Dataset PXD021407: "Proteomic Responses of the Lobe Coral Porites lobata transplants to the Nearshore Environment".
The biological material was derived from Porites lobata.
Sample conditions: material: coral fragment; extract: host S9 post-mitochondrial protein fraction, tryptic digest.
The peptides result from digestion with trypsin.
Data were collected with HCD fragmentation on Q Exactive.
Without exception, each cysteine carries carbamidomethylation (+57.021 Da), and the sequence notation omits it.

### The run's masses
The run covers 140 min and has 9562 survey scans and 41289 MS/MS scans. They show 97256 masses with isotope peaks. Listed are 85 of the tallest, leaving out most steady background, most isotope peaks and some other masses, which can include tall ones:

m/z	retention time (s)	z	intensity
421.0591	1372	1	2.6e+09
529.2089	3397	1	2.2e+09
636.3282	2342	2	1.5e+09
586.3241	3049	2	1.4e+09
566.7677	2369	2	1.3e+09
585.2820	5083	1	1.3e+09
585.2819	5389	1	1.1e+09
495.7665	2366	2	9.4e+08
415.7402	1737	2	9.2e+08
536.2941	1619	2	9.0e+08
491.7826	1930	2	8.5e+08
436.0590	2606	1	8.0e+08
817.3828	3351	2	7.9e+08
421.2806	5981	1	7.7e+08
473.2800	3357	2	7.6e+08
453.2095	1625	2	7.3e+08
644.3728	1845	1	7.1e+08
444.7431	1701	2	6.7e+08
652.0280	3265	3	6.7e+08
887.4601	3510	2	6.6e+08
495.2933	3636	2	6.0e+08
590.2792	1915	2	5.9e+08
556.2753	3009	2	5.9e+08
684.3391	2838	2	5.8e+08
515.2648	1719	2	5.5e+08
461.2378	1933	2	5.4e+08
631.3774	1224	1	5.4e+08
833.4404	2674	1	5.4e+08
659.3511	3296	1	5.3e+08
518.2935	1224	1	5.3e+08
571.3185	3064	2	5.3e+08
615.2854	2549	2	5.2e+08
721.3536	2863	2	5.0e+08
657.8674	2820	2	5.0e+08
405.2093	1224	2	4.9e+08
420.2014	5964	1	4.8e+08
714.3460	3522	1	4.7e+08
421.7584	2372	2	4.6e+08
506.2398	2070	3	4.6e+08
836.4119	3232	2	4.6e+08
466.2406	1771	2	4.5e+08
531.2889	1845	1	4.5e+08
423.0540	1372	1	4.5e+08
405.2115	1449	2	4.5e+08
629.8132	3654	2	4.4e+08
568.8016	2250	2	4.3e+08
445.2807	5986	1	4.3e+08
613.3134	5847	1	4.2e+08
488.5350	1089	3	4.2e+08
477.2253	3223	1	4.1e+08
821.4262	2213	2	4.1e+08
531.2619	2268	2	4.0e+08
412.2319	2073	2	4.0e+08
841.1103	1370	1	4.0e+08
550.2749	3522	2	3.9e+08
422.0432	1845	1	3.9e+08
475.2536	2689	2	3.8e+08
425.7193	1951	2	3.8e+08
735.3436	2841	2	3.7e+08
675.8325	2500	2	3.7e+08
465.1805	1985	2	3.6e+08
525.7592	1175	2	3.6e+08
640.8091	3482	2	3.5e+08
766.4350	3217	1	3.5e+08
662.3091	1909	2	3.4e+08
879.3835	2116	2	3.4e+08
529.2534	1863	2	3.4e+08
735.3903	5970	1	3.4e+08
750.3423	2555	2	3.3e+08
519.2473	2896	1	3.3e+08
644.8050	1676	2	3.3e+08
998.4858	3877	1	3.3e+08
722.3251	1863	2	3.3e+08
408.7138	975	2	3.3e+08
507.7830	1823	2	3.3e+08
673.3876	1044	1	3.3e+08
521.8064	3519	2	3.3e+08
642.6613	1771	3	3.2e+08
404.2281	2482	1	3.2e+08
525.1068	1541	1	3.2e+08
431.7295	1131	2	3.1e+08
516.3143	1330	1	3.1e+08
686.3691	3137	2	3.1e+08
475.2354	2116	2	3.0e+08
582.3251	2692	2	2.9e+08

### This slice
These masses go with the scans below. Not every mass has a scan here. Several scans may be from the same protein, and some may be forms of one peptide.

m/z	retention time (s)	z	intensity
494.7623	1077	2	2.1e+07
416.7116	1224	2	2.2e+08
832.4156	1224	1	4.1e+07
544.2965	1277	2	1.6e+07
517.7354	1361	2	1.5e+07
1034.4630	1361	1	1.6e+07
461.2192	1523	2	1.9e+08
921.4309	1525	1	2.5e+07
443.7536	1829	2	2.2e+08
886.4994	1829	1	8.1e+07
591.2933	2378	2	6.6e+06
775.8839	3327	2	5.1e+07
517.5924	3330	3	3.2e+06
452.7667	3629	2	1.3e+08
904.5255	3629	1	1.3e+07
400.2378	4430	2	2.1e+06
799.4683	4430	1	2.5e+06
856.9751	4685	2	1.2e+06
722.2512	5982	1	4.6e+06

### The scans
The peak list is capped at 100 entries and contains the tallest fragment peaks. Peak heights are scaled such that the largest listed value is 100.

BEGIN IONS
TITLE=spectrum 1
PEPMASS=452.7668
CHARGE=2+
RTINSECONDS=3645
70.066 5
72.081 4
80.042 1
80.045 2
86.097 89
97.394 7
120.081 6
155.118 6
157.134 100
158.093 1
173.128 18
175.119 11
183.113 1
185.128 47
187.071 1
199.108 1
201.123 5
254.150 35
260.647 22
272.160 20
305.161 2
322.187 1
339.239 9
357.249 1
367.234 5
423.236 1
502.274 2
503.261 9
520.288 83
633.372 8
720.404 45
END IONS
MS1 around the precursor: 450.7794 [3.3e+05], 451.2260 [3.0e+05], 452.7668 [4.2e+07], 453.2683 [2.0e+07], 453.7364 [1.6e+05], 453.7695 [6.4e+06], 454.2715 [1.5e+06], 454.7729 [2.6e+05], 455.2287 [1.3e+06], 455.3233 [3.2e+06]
Assignment: ALSIPTFR
How sure: 0.99
Also possible: none
Source protein: Uncharacterized protein (PLOB_00022855, A0ABN8NN24)
Labelled peaks:
mz,ion
175.119,y1
322.187,y2
423.236,y3
520.288,y4
260.647,y4(2+)
633.372,y5
720.404,y6
185.128,b2
272.160,b3
158.093,y1-NH3
305.161,y2-NH3
502.274,y4-H2O
503.261,y4-NH3
254.150,b3-H2O
367.234,b4-H2O
157.134,a2
173.128,internal-LS-CO
183.113,internal-LS-H2O
199.108,internal-PT
201.123,internal-LS
70.066,Imm-P
86.097,Imm-L/I
120.081,Imm-F

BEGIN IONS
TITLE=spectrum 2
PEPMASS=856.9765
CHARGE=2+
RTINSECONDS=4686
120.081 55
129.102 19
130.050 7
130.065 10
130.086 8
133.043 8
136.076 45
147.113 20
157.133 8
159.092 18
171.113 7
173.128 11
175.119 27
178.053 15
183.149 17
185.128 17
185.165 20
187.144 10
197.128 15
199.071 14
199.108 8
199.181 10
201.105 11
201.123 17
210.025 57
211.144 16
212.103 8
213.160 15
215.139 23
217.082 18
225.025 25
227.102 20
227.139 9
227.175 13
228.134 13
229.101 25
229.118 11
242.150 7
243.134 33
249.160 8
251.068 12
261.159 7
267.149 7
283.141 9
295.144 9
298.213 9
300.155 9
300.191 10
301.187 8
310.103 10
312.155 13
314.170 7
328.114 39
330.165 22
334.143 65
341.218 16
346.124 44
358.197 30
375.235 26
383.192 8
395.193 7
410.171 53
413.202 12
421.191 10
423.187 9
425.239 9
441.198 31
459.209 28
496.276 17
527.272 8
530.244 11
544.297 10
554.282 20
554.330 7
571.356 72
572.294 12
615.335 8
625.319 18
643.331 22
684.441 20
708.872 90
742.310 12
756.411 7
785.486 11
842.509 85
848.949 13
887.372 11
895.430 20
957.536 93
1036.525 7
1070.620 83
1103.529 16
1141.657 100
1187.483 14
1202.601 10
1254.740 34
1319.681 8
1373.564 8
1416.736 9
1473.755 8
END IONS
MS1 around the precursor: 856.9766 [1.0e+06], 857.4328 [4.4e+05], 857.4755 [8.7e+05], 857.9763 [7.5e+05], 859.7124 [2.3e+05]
Assignment: ESELLALDGTLPVSIR
How sure: 0.99
Also possible: none
Source protein: UEV domain-containing protein (PLOB_00008076, A0ABN8QM35)
Labelled peaks:
mz,ion
175.119,y1
375.235,y3
571.356,y5
684.441,y6
785.486,y7
842.509,y8
957.536,y9
1070.620,y10
1141.657,y11
1254.740,y12
217.082,b2
346.124,b3
459.209,b4
572.294,b5
643.331,b6
756.411,b7
554.330,y5-NH3
199.071,b2-H2O
328.114,b3-H2O
441.198,b4-H2O
554.282,b5-H2O
625.319,b6-H2O
544.297,a5
615.335,a6
298.213,internal-LLA
300.155,internal-ALD
300.191,internal-VSI
312.155,internal-SEL-H2O
330.165,internal-SEL

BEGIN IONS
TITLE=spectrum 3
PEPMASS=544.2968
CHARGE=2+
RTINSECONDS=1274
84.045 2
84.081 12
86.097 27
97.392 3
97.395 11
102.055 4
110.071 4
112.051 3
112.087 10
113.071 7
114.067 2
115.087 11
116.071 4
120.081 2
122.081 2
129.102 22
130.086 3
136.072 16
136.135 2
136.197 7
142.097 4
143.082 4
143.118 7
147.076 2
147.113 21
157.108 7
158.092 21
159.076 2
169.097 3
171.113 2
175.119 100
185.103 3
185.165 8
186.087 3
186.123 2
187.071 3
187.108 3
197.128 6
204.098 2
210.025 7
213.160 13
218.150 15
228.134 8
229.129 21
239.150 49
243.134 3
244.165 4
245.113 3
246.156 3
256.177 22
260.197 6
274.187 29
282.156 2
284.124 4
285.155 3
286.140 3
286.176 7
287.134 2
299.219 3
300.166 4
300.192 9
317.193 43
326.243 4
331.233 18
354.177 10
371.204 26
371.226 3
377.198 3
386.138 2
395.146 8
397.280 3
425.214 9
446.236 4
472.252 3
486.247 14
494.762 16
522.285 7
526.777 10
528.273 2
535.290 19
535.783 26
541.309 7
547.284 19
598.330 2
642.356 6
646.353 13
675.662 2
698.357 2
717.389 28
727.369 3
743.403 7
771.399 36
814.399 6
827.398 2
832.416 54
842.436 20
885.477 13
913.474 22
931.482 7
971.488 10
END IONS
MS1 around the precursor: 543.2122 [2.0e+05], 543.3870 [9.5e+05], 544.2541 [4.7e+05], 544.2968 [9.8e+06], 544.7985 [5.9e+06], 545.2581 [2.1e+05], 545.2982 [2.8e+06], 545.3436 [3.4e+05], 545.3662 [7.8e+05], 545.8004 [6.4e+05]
Assignment: VRDAVTEAAR
How sure: 0.99
Also possible: none
Source protein: Uncharacterized protein (PLOB_00022855, A0ABN8NN24)
Labelled peaks:
mz,ion
175.119,y1
246.156,y2
317.193,y3
446.236,y4
547.284,y5
646.353,y6
717.389,y7
832.416,y8
494.762,y9(2+)
256.177,b2
371.204,b3
541.309,b5
642.356,b6
771.399,b7
842.436,b8
913.474,b9
157.108,y1-H2O
158.092,y1-NH3
229.129,y2-NH3
300.166,y3-NH3
814.399,y8-H2O
971.488,y9-NH3
486.247,y9-NH3(2+)
239.150,b2-NH3
354.177,b3-NH3
425.214,b4-NH3
377.198,b7-H2O(2+)
743.403,a7
885.477,a9
535.290,parent-H2O(2+)
535.783,parent-NH3(2+)
115.087,internal-AA-CO
143.082,internal-AA
143.118,internal-AV-CO
159.076,internal-DA-CO
171.113,internal-AV
187.071,internal-DA
286.140,internal-DAV
84.045,Imm-E-H2O
102.055,Imm-E
112.087,Imm-R-NH3

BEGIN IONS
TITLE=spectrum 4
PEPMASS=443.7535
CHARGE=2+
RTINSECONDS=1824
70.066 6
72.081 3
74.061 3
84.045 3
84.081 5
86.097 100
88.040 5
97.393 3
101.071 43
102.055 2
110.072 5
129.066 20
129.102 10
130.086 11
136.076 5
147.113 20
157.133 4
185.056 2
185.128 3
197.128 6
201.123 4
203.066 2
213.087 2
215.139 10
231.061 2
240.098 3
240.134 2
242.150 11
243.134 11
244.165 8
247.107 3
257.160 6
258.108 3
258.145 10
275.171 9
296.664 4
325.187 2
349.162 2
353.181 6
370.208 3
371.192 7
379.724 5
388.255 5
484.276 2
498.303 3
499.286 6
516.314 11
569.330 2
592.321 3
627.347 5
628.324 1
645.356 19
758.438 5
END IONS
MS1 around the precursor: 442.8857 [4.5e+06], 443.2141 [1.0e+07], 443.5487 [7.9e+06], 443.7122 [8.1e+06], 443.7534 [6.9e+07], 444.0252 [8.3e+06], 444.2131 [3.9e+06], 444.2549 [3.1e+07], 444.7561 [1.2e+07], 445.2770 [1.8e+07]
Assignment: GALEQIQK
How sure: 0.95
Also possible: none
Source protein: Uncharacterized protein (PLOB_00022855, A0ABN8NN24)
Labelled peaks:
mz,ion
147.113,y1
275.171,y2
388.255,y3
516.314,y4
645.356,y5
758.438,y6
379.724,y6(2+)
129.066,b2
242.150,b3
371.192,b4
129.102,y1-H2O
130.086,y1-NH3
257.160,y2-H2O
258.145,y2-NH3
498.303,y4-H2O
499.286,y4-NH3
627.347,y5-H2O
628.324,y5-NH3
353.181,b4-H2O
101.071,a2
157.133,internal-AL-CO
185.128,internal-AL
215.139,internal-LE-CO
240.098,internal-EQ-H2O
243.134,internal-LE
258.108,internal-EQ
370.208,internal-QIQ
484.276,internal-LEQI
84.045,Imm-E-H2O
84.081,Imm-K-NH3
86.097,Imm-L/I
102.055,Imm-E

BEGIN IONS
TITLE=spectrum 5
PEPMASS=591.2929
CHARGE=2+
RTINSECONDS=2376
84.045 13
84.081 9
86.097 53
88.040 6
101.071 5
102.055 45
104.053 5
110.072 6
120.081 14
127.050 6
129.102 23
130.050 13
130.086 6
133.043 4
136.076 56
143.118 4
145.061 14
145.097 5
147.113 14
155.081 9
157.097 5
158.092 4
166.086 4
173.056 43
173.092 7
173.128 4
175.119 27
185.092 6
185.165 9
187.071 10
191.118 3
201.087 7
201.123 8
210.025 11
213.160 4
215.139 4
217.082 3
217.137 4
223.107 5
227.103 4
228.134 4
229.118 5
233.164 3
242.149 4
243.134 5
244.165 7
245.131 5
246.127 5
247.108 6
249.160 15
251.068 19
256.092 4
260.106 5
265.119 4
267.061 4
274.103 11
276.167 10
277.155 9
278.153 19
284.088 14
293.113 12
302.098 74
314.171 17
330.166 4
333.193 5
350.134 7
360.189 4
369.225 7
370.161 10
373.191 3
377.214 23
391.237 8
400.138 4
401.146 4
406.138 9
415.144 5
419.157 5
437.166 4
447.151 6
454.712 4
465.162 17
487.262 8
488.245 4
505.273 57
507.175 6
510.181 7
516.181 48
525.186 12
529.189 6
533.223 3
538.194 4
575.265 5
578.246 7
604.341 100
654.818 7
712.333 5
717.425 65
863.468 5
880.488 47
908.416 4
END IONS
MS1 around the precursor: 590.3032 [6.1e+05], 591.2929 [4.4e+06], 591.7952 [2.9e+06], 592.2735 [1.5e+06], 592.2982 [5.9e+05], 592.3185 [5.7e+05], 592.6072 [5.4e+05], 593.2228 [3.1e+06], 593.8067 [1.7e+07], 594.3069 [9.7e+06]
Assignment: DGEYLVQTTR
How sure: 0.99
Also possible: none
Source protein: Uncharacterized protein (PLOB_00022855, A0ABN8NN24)
Labelled peaks:
mz,ion
175.119,y1
276.167,y2
377.214,y3
505.273,y4
604.341,y5
717.425,y6
880.488,y7
173.056,b2
302.098,b3
465.162,b4
578.246,b5
158.092,y1-NH3
360.189,y3-NH3
487.262,y4-H2O
488.245,y4-NH3
863.468,y7-NH3
284.088,b3-H2O
447.151,b4-H2O
88.040,a1
145.061,a2
274.103,a3
437.166,a4
185.165,internal-LV-CO
187.071,internal-GE
213.160,internal-LV
228.134,internal-VQ
249.160,internal-YL-CO
265.119,internal-EY-CO
277.155,internal-YL
293.113,internal-EY
350.134,internal-GEY
84.045,Imm-E-H2O
86.097,Imm-L/I
101.071,Imm-Q
102.055,Imm-E
136.076,Imm-Y

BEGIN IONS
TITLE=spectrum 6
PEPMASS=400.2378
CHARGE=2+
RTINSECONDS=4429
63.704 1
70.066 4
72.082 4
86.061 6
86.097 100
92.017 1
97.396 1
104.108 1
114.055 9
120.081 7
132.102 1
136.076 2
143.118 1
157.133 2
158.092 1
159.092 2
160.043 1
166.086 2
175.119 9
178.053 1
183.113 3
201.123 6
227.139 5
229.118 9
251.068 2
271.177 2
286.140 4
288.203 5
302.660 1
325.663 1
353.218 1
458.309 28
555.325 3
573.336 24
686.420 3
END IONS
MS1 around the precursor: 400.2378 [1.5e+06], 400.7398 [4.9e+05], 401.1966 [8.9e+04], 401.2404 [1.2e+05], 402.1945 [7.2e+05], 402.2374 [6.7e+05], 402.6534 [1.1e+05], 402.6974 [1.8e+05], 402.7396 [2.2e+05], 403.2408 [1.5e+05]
Assignment: [Acetyl]-ALDGLLR
How sure: 0.99
Also possible: none
Source protein: UEV domain-containing protein (PLOB_00008076, A0ABN8QM35)
Labelled peaks:
mz,ion
175.119,y1
288.203,y2
458.309,y4
573.336,y5
686.420,y6
114.055,b1
227.139,b2
158.092,y1-NH3
271.177,y2-NH3
555.325,y5-H2O
86.061,a1
201.123,internal-LD-CO
229.118,internal-LD
286.140,internal-LDG
86.097,Imm-L/I

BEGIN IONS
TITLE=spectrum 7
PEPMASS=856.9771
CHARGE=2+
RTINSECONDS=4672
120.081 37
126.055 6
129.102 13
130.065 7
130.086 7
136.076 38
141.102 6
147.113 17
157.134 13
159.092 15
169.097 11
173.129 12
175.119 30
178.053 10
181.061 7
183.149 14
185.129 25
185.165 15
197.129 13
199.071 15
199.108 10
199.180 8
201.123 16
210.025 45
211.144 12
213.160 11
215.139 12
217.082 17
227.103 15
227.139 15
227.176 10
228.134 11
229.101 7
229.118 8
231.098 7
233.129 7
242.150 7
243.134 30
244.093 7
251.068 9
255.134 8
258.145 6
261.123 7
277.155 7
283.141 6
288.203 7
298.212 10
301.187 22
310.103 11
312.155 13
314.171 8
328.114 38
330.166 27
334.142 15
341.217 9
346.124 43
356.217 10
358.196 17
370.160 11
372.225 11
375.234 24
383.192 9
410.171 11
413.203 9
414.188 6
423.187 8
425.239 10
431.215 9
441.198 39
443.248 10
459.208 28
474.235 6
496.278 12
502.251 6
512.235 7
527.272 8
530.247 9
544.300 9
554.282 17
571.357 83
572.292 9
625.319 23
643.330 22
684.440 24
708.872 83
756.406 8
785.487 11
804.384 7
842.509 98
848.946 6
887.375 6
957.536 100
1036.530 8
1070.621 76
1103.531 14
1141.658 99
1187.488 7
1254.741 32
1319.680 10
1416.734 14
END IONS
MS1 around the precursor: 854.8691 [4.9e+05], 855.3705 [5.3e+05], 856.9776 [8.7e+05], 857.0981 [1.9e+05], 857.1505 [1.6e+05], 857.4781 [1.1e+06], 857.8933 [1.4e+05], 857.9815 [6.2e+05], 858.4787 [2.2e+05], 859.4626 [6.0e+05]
The same precursor as scan 2 and at about the same time. Shared peaks include scan 2's y5, y6, y7, y8, y9, y10, y11 and y12.
Assignment: ESELLALDGTLPVSIR
How sure: 0.99
Also possible: none
Source protein: UEV domain-containing protein (PLOB_00008076, A0ABN8QM35)
Labelled peaks:
mz,ion
175.119,y1
288.203,y2
375.234,y3
571.357,y5
684.440,y6
785.487,y7
842.509,y8
957.536,y9
1070.621,y10
1141.658,y11
1254.741,y12
217.082,b2
346.124,b3
459.208,b4
572.292,b5
643.330,b6
199.071,b2-H2O
328.114,b3-H2O
441.198,b4-H2O
554.282,b5-H2O
625.319,b6-H2O
431.215,a4
544.300,a5
157.134,internal-LA-CO
173.129,internal-SI-CO
183.149,internal-LP-CO
185.129,internal-LA
197.129,internal-PV
199.180,internal-LL-CO
201.123,internal-SI
211.144,internal-LP
215.139,internal-TL
227.176,internal-LL
229.118,internal-LD
243.134,internal-EL
298.212,internal-LLA
312.155,internal-SEL-H2O
330.166,internal-SEL
356.217,internal-ELL
443.248,internal-SELL

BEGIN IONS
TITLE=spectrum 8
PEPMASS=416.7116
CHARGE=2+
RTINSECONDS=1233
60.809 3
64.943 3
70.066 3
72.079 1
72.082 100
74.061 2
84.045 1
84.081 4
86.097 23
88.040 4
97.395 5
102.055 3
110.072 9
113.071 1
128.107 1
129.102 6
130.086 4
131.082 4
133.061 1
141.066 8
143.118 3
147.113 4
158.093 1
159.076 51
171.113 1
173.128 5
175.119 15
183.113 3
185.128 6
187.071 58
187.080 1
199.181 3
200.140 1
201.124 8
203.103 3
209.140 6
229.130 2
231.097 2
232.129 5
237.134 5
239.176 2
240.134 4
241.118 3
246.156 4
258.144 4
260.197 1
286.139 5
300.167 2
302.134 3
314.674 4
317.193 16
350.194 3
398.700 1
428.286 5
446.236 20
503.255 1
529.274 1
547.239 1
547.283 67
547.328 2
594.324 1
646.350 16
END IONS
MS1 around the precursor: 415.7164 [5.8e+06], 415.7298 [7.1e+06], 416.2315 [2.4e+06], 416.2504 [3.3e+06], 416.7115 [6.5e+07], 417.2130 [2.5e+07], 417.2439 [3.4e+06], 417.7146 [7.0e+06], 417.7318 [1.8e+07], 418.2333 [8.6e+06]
Relative to scan 3, this peptide measures about 255.17 Da lighter. The peaks in common include scan 3's y1, y2, y3, y4, y5 and y6. Shifted by that mass: that scan's b5 to 286.139 (b3 here).
Assignment: DAVTEAAR
How sure: 0.99
Also possible: none
Source protein: Uncharacterized protein (PLOB_00022855, A0ABN8NN24)
Labelled peaks:
mz,ion
175.119,y1
246.156,y2
317.193,y3
446.236,y4
547.283,y5
646.350,y6
187.071,b2
286.139,b3
158.093,y1-NH3
229.130,y2-NH3
300.167,y3-NH3
529.274,y5-H2O
314.674,y6-H2O(2+)
350.194,y7-H2O(2+)
88.040,a1
159.076,a2
258.144,a3
143.118,internal-AV-CO
171.113,internal-AV
173.128,internal-VT-CO
183.113,internal-VT-H2O
201.124,internal-VT
203.103,internal-TE-CO
231.097,internal-TE
302.134,internal-TEA
72.082,Imm-V
74.061,Imm-T
84.045,Imm-E-H2O
102.055,Imm-E

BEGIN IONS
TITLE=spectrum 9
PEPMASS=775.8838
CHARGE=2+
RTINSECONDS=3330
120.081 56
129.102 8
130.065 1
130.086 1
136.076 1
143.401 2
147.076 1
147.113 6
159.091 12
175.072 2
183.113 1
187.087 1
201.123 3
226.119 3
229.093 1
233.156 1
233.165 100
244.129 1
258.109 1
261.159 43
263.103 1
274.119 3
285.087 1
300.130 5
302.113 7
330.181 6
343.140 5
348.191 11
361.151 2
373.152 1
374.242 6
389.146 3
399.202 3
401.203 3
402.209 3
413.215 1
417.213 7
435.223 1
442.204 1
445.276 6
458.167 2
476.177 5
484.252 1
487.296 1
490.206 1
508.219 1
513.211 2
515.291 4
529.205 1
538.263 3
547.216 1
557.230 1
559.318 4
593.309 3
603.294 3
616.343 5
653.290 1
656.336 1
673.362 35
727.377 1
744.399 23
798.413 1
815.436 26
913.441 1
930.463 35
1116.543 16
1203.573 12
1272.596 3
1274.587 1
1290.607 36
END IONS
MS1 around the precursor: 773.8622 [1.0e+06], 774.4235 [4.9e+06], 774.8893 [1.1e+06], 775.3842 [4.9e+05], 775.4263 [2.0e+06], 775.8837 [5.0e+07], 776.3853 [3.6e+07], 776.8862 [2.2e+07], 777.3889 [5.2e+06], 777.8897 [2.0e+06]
Assignment: FISSWDAAGGNALNK
How sure: 0.99
Also possible: none
Source protein: Uncharacterized protein (PLOB_00022855, A0ABN8NN24)
Labelled peaks:
mz,ion
147.113,y1
374.242,y3
445.276,y4
559.318,y5
616.343,y6
673.362,y7
744.399,y8
815.436,y9
930.463,y10
1116.543,y11
1203.573,y12
261.159,b2
348.191,b3
435.223,b4
1290.607,b13
129.102,y1-H2O
130.086,y1-NH3
244.129,y2-NH3
656.336,y7-NH3
727.377,y8-NH3
798.413,y9-NH3
913.441,y10-NH3
330.181,b3-H2O
417.213,b4-H2O
603.294,b5-H2O
1272.596,b13-H2O
233.165,a2
147.076,internal-SS-CO
175.072,internal-SS
183.113,internal-IS-H2O
201.123,internal-IS
229.093,internal-GGN
258.109,internal-DAA
274.119,internal-SW
300.130,internal-AGGN
302.113,internal-WD
343.140,internal-SSW-H2O
361.151,internal-SSW
373.152,internal-WDA
389.146,internal-SWD
413.215,internal-NALN
476.177,internal-SSWD
120.081,Imm-F
159.091,Imm-W

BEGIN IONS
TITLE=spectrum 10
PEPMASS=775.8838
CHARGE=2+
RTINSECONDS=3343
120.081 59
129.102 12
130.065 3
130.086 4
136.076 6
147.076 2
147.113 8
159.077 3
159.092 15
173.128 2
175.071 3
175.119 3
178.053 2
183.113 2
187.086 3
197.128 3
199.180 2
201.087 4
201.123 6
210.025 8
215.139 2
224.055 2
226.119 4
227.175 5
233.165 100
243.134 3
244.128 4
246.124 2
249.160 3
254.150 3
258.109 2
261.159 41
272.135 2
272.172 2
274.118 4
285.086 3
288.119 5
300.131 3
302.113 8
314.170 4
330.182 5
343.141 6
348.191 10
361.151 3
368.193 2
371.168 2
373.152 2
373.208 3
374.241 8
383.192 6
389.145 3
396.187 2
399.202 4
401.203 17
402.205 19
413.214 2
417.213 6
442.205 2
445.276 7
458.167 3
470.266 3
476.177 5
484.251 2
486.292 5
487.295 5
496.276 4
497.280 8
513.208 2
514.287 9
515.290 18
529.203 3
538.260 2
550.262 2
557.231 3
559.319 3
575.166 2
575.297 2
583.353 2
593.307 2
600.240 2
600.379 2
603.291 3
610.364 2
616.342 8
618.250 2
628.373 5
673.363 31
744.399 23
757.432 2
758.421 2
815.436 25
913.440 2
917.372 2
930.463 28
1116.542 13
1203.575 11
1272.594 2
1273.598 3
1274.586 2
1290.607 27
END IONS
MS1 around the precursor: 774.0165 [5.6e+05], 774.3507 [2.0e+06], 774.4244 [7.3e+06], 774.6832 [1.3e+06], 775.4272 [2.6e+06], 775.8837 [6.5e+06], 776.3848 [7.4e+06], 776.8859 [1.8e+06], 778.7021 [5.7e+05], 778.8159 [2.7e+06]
Same precursor as scan 9 and at about the same time. Shared peaks include scan 9's y5, y6, y7, y8, y9, y10, y11 and y12.
Assignment: FISSWDAAGGNALNK
How sure: 0.99
Also possible: none
Source protein: Uncharacterized protein (PLOB_00022855, A0ABN8NN24)
Labelled peaks:
mz,ion
147.113,y1
374.241,y3
445.276,y4
559.319,y5
616.342,y6
673.363,y7
744.399,y8
815.436,y9
930.463,y10
1116.542,y11
1203.575,y12
261.159,b2
348.191,b3
1290.607,b13
129.102,y1-H2O
130.086,y1-NH3
244.128,y2-NH3
913.440,y10-NH3
550.262,y11-NH3(2+)
330.182,b3-H2O
417.213,b4-H2O
603.291,b5-H2O
1272.594,b13-H2O
233.165,a2
147.076,internal-SS-CO
173.128,internal-IS-CO
175.071,internal-SS
183.113,internal-IS-H2O
201.123,internal-IS
246.124,internal-SW-CO
258.109,internal-DAA
274.118,internal-SW
300.131,internal-AGGN
302.113,internal-WD
343.141,internal-SSW-H2O
361.151,internal-SSW
373.152,internal-WDA
389.145,internal-SWD
413.214,internal-NALN
476.177,internal-SSWD
120.081,Imm-F
159.092,Imm-W

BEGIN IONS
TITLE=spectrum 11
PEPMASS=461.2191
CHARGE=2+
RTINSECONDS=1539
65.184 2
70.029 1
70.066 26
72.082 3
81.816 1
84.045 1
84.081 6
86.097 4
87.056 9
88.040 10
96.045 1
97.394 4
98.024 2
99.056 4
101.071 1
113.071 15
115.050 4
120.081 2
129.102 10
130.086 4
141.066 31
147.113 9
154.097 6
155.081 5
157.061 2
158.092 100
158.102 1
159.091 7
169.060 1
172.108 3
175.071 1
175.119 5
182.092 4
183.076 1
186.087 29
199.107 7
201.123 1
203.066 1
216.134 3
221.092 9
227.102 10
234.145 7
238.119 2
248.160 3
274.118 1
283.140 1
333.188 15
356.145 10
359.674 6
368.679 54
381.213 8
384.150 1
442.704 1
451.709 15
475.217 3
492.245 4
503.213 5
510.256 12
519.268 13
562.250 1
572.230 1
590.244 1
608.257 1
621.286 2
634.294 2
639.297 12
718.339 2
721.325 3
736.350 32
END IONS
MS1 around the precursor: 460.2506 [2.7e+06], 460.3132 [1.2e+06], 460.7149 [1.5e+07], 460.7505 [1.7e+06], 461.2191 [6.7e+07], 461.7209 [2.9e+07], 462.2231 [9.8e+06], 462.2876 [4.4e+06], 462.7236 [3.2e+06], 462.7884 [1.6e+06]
Assignment: NAPEEFSK
How sure: 0.99
Also possible: none
Source protein: Uncharacterized protein (PLOB_00022855, A0ABN8NN24)
Labelled peaks:
mz,ion
147.113,y1
234.145,y2
381.213,y3
510.256,y4
639.297,y5
736.350,y6
368.679,y6(2+)
186.087,b2
283.140,b3
129.102,y1-H2O
130.086,y1-NH3
216.134,y2-H2O
492.245,y4-H2O
621.286,y5-H2O
718.339,y6-H2O
359.674,y6-H2O(2+)
169.060,b2-NH3
87.056,a1
158.092,a2
199.107,internal-PE-CO
227.102,internal-PE
356.145,internal-PEE
503.213,internal-PEEF
590.244,internal-PEEFS
70.066,Imm-P
84.045,Imm-E-H2O
84.081,Imm-K-NH3
120.081,Imm-F

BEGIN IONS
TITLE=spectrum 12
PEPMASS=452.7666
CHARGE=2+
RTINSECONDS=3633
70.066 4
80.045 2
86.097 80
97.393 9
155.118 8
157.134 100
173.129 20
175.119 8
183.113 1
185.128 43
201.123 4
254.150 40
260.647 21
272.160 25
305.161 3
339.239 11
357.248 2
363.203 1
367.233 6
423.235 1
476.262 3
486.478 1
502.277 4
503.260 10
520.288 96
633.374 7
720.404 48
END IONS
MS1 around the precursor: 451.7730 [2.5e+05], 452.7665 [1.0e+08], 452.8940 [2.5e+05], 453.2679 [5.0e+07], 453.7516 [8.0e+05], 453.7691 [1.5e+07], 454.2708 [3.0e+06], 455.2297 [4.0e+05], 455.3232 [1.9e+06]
Same precursor as scan 1 and at about the same time. The peaks in common include scan 1's b2, b3, y1, y3, y4, y4(2+), y5 and y6.
Assignment: ALSIPTFR
How sure: 0.99
Also possible: none
Source protein: Uncharacterized protein (PLOB_00022855, A0ABN8NN24)
Labelled peaks:
mz,ion
175.119,y1
423.235,y3
520.288,y4
260.647,y4(2+)
633.374,y5
720.404,y6
185.128,b2
272.160,b3
305.161,y2-NH3
502.277,y4-H2O
503.260,y4-NH3
254.150,b3-H2O
367.233,b4-H2O
157.134,a2
173.129,internal-LS-CO
183.113,internal-LS-H2O
201.123,internal-LS
70.066,Imm-P
86.097,Imm-L/I

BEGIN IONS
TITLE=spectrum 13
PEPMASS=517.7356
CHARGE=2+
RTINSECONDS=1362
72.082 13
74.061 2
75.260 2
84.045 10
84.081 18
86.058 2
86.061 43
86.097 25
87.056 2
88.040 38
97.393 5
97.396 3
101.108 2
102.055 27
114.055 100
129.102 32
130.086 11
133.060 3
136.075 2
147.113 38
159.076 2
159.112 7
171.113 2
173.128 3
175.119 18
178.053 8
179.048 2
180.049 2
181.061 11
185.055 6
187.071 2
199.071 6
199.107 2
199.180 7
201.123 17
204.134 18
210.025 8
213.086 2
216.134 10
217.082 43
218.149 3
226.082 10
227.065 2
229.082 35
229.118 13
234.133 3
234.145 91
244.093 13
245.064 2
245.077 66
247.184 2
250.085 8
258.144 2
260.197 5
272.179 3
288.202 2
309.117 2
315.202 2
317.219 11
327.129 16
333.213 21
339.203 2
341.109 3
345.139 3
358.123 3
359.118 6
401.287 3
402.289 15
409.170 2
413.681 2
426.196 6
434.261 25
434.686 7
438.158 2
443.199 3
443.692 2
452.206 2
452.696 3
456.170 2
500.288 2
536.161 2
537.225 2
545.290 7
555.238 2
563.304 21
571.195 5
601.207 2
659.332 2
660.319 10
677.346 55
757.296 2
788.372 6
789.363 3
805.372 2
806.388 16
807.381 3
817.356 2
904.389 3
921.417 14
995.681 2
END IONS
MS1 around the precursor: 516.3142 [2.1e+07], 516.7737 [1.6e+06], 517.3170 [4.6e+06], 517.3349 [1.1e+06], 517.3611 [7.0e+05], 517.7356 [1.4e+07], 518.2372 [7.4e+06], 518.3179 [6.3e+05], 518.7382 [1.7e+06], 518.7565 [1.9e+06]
Assignment: [Acetyl]-ADENETVSK
How sure: 0.99
Also possible: none
Source protein: Uncharacterized protein (PLOB_00022855, A0ABN8NN24)
Labelled peaks:
mz,ion
147.113,y1
234.145,y2
333.213,y3
434.261,y4
563.304,y5
677.346,y6
806.388,y7
921.417,y8
114.055,b1
229.082,b2
358.123,b3
601.207,b5
129.102,y1-H2O
130.086,y1-NH3
216.134,y2-H2O
315.202,y3-H2O
545.290,y5-H2O
659.332,y6-H2O
660.319,y6-NH3
788.372,y7-H2O
789.363,y7-NH3
904.389,y8-NH3
452.206,y8-H2O(2+)
452.696,y8-NH3(2+)
86.061,a1
173.128,internal-TV-CO
201.123,internal-TV
217.082,internal-DE-CO
226.082,internal-EN-H2O
227.065,internal-DE-H2O
244.093,internal-EN
245.077,internal-DE
327.129,internal-NET-H2O
341.109,internal-DEN-H2O
345.139,internal-NET
359.118,internal-DEN
72.082,Imm-V
74.061,Imm-T
84.045,Imm-E-H2O
84.081,Imm-K-NH3
87.056,Imm-N
88.040,Imm-D
101.108,Imm-K
102.055,Imm-E

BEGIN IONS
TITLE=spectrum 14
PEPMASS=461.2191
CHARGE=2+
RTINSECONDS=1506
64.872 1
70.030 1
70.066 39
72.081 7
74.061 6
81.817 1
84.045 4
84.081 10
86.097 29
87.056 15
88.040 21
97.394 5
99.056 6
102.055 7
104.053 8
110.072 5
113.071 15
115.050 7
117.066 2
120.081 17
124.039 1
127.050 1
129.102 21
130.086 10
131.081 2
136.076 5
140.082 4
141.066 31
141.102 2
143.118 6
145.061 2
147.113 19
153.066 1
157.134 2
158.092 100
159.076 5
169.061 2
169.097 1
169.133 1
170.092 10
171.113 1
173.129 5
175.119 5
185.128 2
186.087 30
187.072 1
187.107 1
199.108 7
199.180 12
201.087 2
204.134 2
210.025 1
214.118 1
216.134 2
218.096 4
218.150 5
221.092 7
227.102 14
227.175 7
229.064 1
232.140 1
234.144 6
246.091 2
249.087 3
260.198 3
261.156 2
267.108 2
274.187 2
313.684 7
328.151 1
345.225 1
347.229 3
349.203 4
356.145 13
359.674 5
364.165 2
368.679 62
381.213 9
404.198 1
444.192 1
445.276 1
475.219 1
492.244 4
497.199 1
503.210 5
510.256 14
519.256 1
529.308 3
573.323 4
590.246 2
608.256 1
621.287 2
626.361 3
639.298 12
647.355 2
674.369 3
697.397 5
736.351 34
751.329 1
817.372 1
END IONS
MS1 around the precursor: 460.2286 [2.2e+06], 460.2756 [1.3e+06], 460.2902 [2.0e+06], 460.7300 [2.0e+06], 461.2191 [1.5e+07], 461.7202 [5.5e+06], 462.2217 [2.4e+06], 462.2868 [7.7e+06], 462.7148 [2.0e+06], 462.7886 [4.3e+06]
Same precursor as scan 11. Recurring here: that scan's b2, y1, y2, y3, y4, y5, y6 and y6(2+).
Assignment: NAPEEFSK
How sure: 0.99
Also possible: none
Source protein: Uncharacterized protein (PLOB_00022855, A0ABN8NN24)
Labelled peaks:
mz,ion
147.113,y1
234.144,y2
381.213,y3
510.256,y4
639.298,y5
736.351,y6
368.679,y6(2+)
404.198,y7(2+)
186.087,b2
129.102,y1-H2O
130.086,y1-NH3
216.134,y2-H2O
492.244,y4-H2O
621.287,y5-H2O
359.674,y6-H2O(2+)
169.061,b2-NH3
87.056,a1
158.092,a2
141.102,internal-AP-CO
169.097,internal-AP
199.108,internal-PE-CO
227.102,internal-PE
356.145,internal-PEE
503.210,internal-PEEF
590.246,internal-PEEFS
70.066,Imm-P
84.045,Imm-E-H2O
84.081,Imm-K-NH3
102.055,Imm-E
120.081,Imm-F

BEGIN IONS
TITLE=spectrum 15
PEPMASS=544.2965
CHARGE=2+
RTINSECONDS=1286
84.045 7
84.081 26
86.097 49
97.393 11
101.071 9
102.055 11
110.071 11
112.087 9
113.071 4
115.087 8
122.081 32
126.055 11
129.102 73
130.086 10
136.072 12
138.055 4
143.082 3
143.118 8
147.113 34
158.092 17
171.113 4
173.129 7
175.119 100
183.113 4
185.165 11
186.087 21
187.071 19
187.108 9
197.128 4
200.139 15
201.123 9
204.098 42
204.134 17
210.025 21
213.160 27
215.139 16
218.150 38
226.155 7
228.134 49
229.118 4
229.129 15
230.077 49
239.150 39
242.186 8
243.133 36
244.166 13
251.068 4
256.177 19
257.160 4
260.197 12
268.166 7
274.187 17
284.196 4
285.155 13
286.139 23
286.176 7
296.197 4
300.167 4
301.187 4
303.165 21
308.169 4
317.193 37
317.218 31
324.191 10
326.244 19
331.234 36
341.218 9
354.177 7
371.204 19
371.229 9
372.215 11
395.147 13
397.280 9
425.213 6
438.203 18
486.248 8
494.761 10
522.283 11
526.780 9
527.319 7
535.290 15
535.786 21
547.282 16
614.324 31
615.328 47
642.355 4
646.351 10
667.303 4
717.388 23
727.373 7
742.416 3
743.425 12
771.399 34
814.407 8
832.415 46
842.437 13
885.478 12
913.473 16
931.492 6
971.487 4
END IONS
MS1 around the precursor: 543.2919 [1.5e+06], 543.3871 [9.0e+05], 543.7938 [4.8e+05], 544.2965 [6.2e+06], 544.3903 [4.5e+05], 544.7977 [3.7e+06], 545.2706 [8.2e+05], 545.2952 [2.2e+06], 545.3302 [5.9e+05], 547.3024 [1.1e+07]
The same precursor as scan 3 and at about the same time. Recurring here: scan 3's b9, y1, y3, y5, y6, y7, y8 and y9(2+).
Assignment: VRDAVTEAAR
How sure: 0.99
Also possible: none
Source protein: Uncharacterized protein (PLOB_00022855, A0ABN8NN24)
Labelled peaks:
mz,ion
175.119,y1
317.193,y3
547.282,y5
646.351,y6
717.388,y7
832.415,y8
494.761,y9(2+)
256.177,b2
371.204,b3
642.355,b6
771.399,b7
842.437,b8
913.473,b9
158.092,y1-NH3
229.129,y2-NH3
300.167,y3-NH3
814.407,y8-H2O
971.487,y9-NH3
486.248,y9-NH3(2+)
239.150,b2-NH3
354.177,b3-NH3
425.213,b4-NH3
885.478,a9
535.290,parent-H2O(2+)
535.786,parent-NH3(2+)
286.139,internal-DAV
84.045,Imm-E-H2O
102.055,Imm-E
112.087,Imm-R-NH3

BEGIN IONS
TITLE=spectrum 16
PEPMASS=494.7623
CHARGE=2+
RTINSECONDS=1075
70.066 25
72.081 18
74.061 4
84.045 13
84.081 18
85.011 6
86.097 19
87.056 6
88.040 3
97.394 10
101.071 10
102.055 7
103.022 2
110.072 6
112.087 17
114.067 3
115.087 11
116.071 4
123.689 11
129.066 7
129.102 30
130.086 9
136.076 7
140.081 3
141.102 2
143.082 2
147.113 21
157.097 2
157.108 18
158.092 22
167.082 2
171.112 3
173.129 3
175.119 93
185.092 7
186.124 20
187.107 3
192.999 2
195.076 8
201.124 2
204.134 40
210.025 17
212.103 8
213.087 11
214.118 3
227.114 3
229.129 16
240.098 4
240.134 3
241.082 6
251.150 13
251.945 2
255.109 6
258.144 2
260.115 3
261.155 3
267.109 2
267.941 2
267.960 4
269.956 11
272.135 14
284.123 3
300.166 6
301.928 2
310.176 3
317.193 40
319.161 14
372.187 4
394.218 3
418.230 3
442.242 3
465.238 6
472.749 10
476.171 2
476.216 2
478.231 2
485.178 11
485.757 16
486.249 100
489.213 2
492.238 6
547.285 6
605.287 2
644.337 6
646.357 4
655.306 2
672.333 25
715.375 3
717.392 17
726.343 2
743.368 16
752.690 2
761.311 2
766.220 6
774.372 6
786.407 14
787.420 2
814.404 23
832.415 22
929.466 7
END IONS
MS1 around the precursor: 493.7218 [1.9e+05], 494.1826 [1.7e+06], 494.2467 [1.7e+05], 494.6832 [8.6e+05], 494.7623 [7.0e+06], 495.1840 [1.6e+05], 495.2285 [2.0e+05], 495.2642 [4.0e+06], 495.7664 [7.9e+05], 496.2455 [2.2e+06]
Compared with scan 15, the neutral mass is about 99.07 Da lighter. Shared peaks include scan 15's y1, y3, y5, y6, y7 and y8. Moved by the same mass: that scan's b3 to 272.135 (b2 here), b7 to 672.333 (b6 here), b8 to 743.368 (b7 here), b9 to 814.404 (b8 here).
Assignment: RDAVTEAAR
How sure: 0.99
Also possible: none
Source protein: Uncharacterized protein (PLOB_00022855, A0ABN8NN24)
Labelled peaks:
mz,ion
175.119,y1
317.193,y3
547.285,y5
646.357,y6
717.392,y7
832.415,y8
272.135,b2
442.242,b4
672.333,b6
743.368,b7
372.187,b7(2+)
814.404,b8
157.108,y1-H2O
158.092,y1-NH3
229.129,y2-NH3
300.166,y3-NH3
255.109,b2-NH3
655.306,b6-NH3
726.343,b7-NH3
644.337,a6
715.375,a7
786.407,a8
485.757,parent-H2O(2+)
486.249,parent-NH3(2+)
115.087,internal-AA-CO
143.082,internal-AA
171.112,internal-AV
173.129,internal-VT-CO
201.124,internal-VT
72.081,Imm-V
74.061,Imm-T
84.045,Imm-E-H2O
88.040,Imm-D
102.055,Imm-E
112.087,Imm-R-NH3

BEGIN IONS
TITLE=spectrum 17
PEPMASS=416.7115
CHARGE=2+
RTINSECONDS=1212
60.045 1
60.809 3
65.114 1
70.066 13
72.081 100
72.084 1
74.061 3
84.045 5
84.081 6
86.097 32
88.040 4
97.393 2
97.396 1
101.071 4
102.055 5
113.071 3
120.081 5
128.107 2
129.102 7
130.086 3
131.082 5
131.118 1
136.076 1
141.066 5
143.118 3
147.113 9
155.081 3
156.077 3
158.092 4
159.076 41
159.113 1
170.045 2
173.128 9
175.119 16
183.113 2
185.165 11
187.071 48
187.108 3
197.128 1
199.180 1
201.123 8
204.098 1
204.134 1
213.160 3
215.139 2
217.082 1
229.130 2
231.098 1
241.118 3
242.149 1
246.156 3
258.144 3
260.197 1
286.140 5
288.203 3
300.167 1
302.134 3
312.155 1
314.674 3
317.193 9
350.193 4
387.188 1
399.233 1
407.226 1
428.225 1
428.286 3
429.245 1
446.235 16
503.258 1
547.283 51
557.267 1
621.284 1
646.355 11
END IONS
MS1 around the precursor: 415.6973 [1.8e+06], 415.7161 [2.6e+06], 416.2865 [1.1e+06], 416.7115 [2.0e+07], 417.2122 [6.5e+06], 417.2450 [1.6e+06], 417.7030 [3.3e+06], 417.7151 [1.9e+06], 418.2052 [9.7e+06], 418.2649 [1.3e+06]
Same precursor as scan 8 and at about the same time. Shared peaks include that scan's b2, b3, y1, y2, y3, y4, y5 and y6.
Assignment: DAVTEAAR
How sure: 0.99
Also possible: none
Source protein: Uncharacterized protein (PLOB_00022855, A0ABN8NN24)
Labelled peaks:
mz,ion
175.119,y1
246.156,y2
317.193,y3
446.235,y4
547.283,y5
646.355,y6
187.071,b2
286.140,b3
387.188,b4
158.092,y1-NH3
229.130,y2-NH3
300.167,y3-NH3
428.225,y4-H2O
314.674,y6-H2O(2+)
350.193,y7-H2O(2+)
88.040,a1
159.076,a2
258.144,a3
173.128,internal-VT-CO
183.113,internal-VT-H2O
201.123,internal-VT
231.098,internal-TE
302.134,internal-TEA
72.081,Imm-V
74.061,Imm-T
84.045,Imm-E-H2O
102.055,Imm-E

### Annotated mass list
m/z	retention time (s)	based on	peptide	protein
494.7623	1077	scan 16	RDAVTEAAR	Uncharacterized protein (A0ABN8NN24)
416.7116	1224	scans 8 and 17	DAVTEAAR	Uncharacterized protein (A0ABN8NN24)
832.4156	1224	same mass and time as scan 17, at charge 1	DAVTEAAR	Uncharacterized protein (A0ABN8NN24)
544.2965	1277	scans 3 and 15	VRDAVTEAAR	Uncharacterized protein (A0ABN8NN24)
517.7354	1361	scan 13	[Acetyl]-ADENETVSK	Uncharacterized protein (A0ABN8NN24)
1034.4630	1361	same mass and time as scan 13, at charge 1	[Acetyl]-ADENETVSK	Uncharacterized protein (A0ABN8NN24)
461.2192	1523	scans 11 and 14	NAPEEFSK	Uncharacterized protein (A0ABN8NN24)
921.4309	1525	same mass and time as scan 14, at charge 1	NAPEEFSK	Uncharacterized protein (A0ABN8NN24)
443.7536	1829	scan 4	GALEQIQK	Uncharacterized protein (A0ABN8NN24)
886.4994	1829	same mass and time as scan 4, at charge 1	GALEQIQK	Uncharacterized protein (A0ABN8NN24)
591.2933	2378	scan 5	DGEYLVQTTR	Uncharacterized protein (A0ABN8NN24)
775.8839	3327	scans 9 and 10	FISSWDAAGGNALNK	Uncharacterized protein (A0ABN8NN24)
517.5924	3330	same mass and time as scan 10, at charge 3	FISSWDAAGGNALNK	Uncharacterized protein (A0ABN8NN24)
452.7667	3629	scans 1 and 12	ALSIPTFR	Uncharacterized protein (A0ABN8NN24)
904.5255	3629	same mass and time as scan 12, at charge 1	ALSIPTFR	Uncharacterized protein (A0ABN8NN24)
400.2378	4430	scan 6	[Acetyl]-ALDGLLR	UEV domain-containing protein (A0ABN8QM35)
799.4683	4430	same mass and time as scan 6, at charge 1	[Acetyl]-ALDGLLR	UEV domain-containing protein (A0ABN8QM35)
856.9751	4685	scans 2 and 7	ESELLALDGTLPVSIR	UEV domain-containing protein (A0ABN8QM35)
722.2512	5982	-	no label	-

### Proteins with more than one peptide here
- Scans 1, 3, 4, 5, 8, 9, 10, 11, 12, 13, 14, 15, 16 and 17: 9 peptides of Uncharacterized protein (PLOB_00022855, A0ABN8NN24). These scans cover residues 2-10, 14-29, 36-45, 85-92, 100-109 and 184-198 of its 284 residues.
- Scans 2, 6 and 7: 2 peptides of UEV domain-containing protein (PLOB_00008076, A0ABN8QM35). These scans cover residues 2-8 and 48-63 of its 375 residues.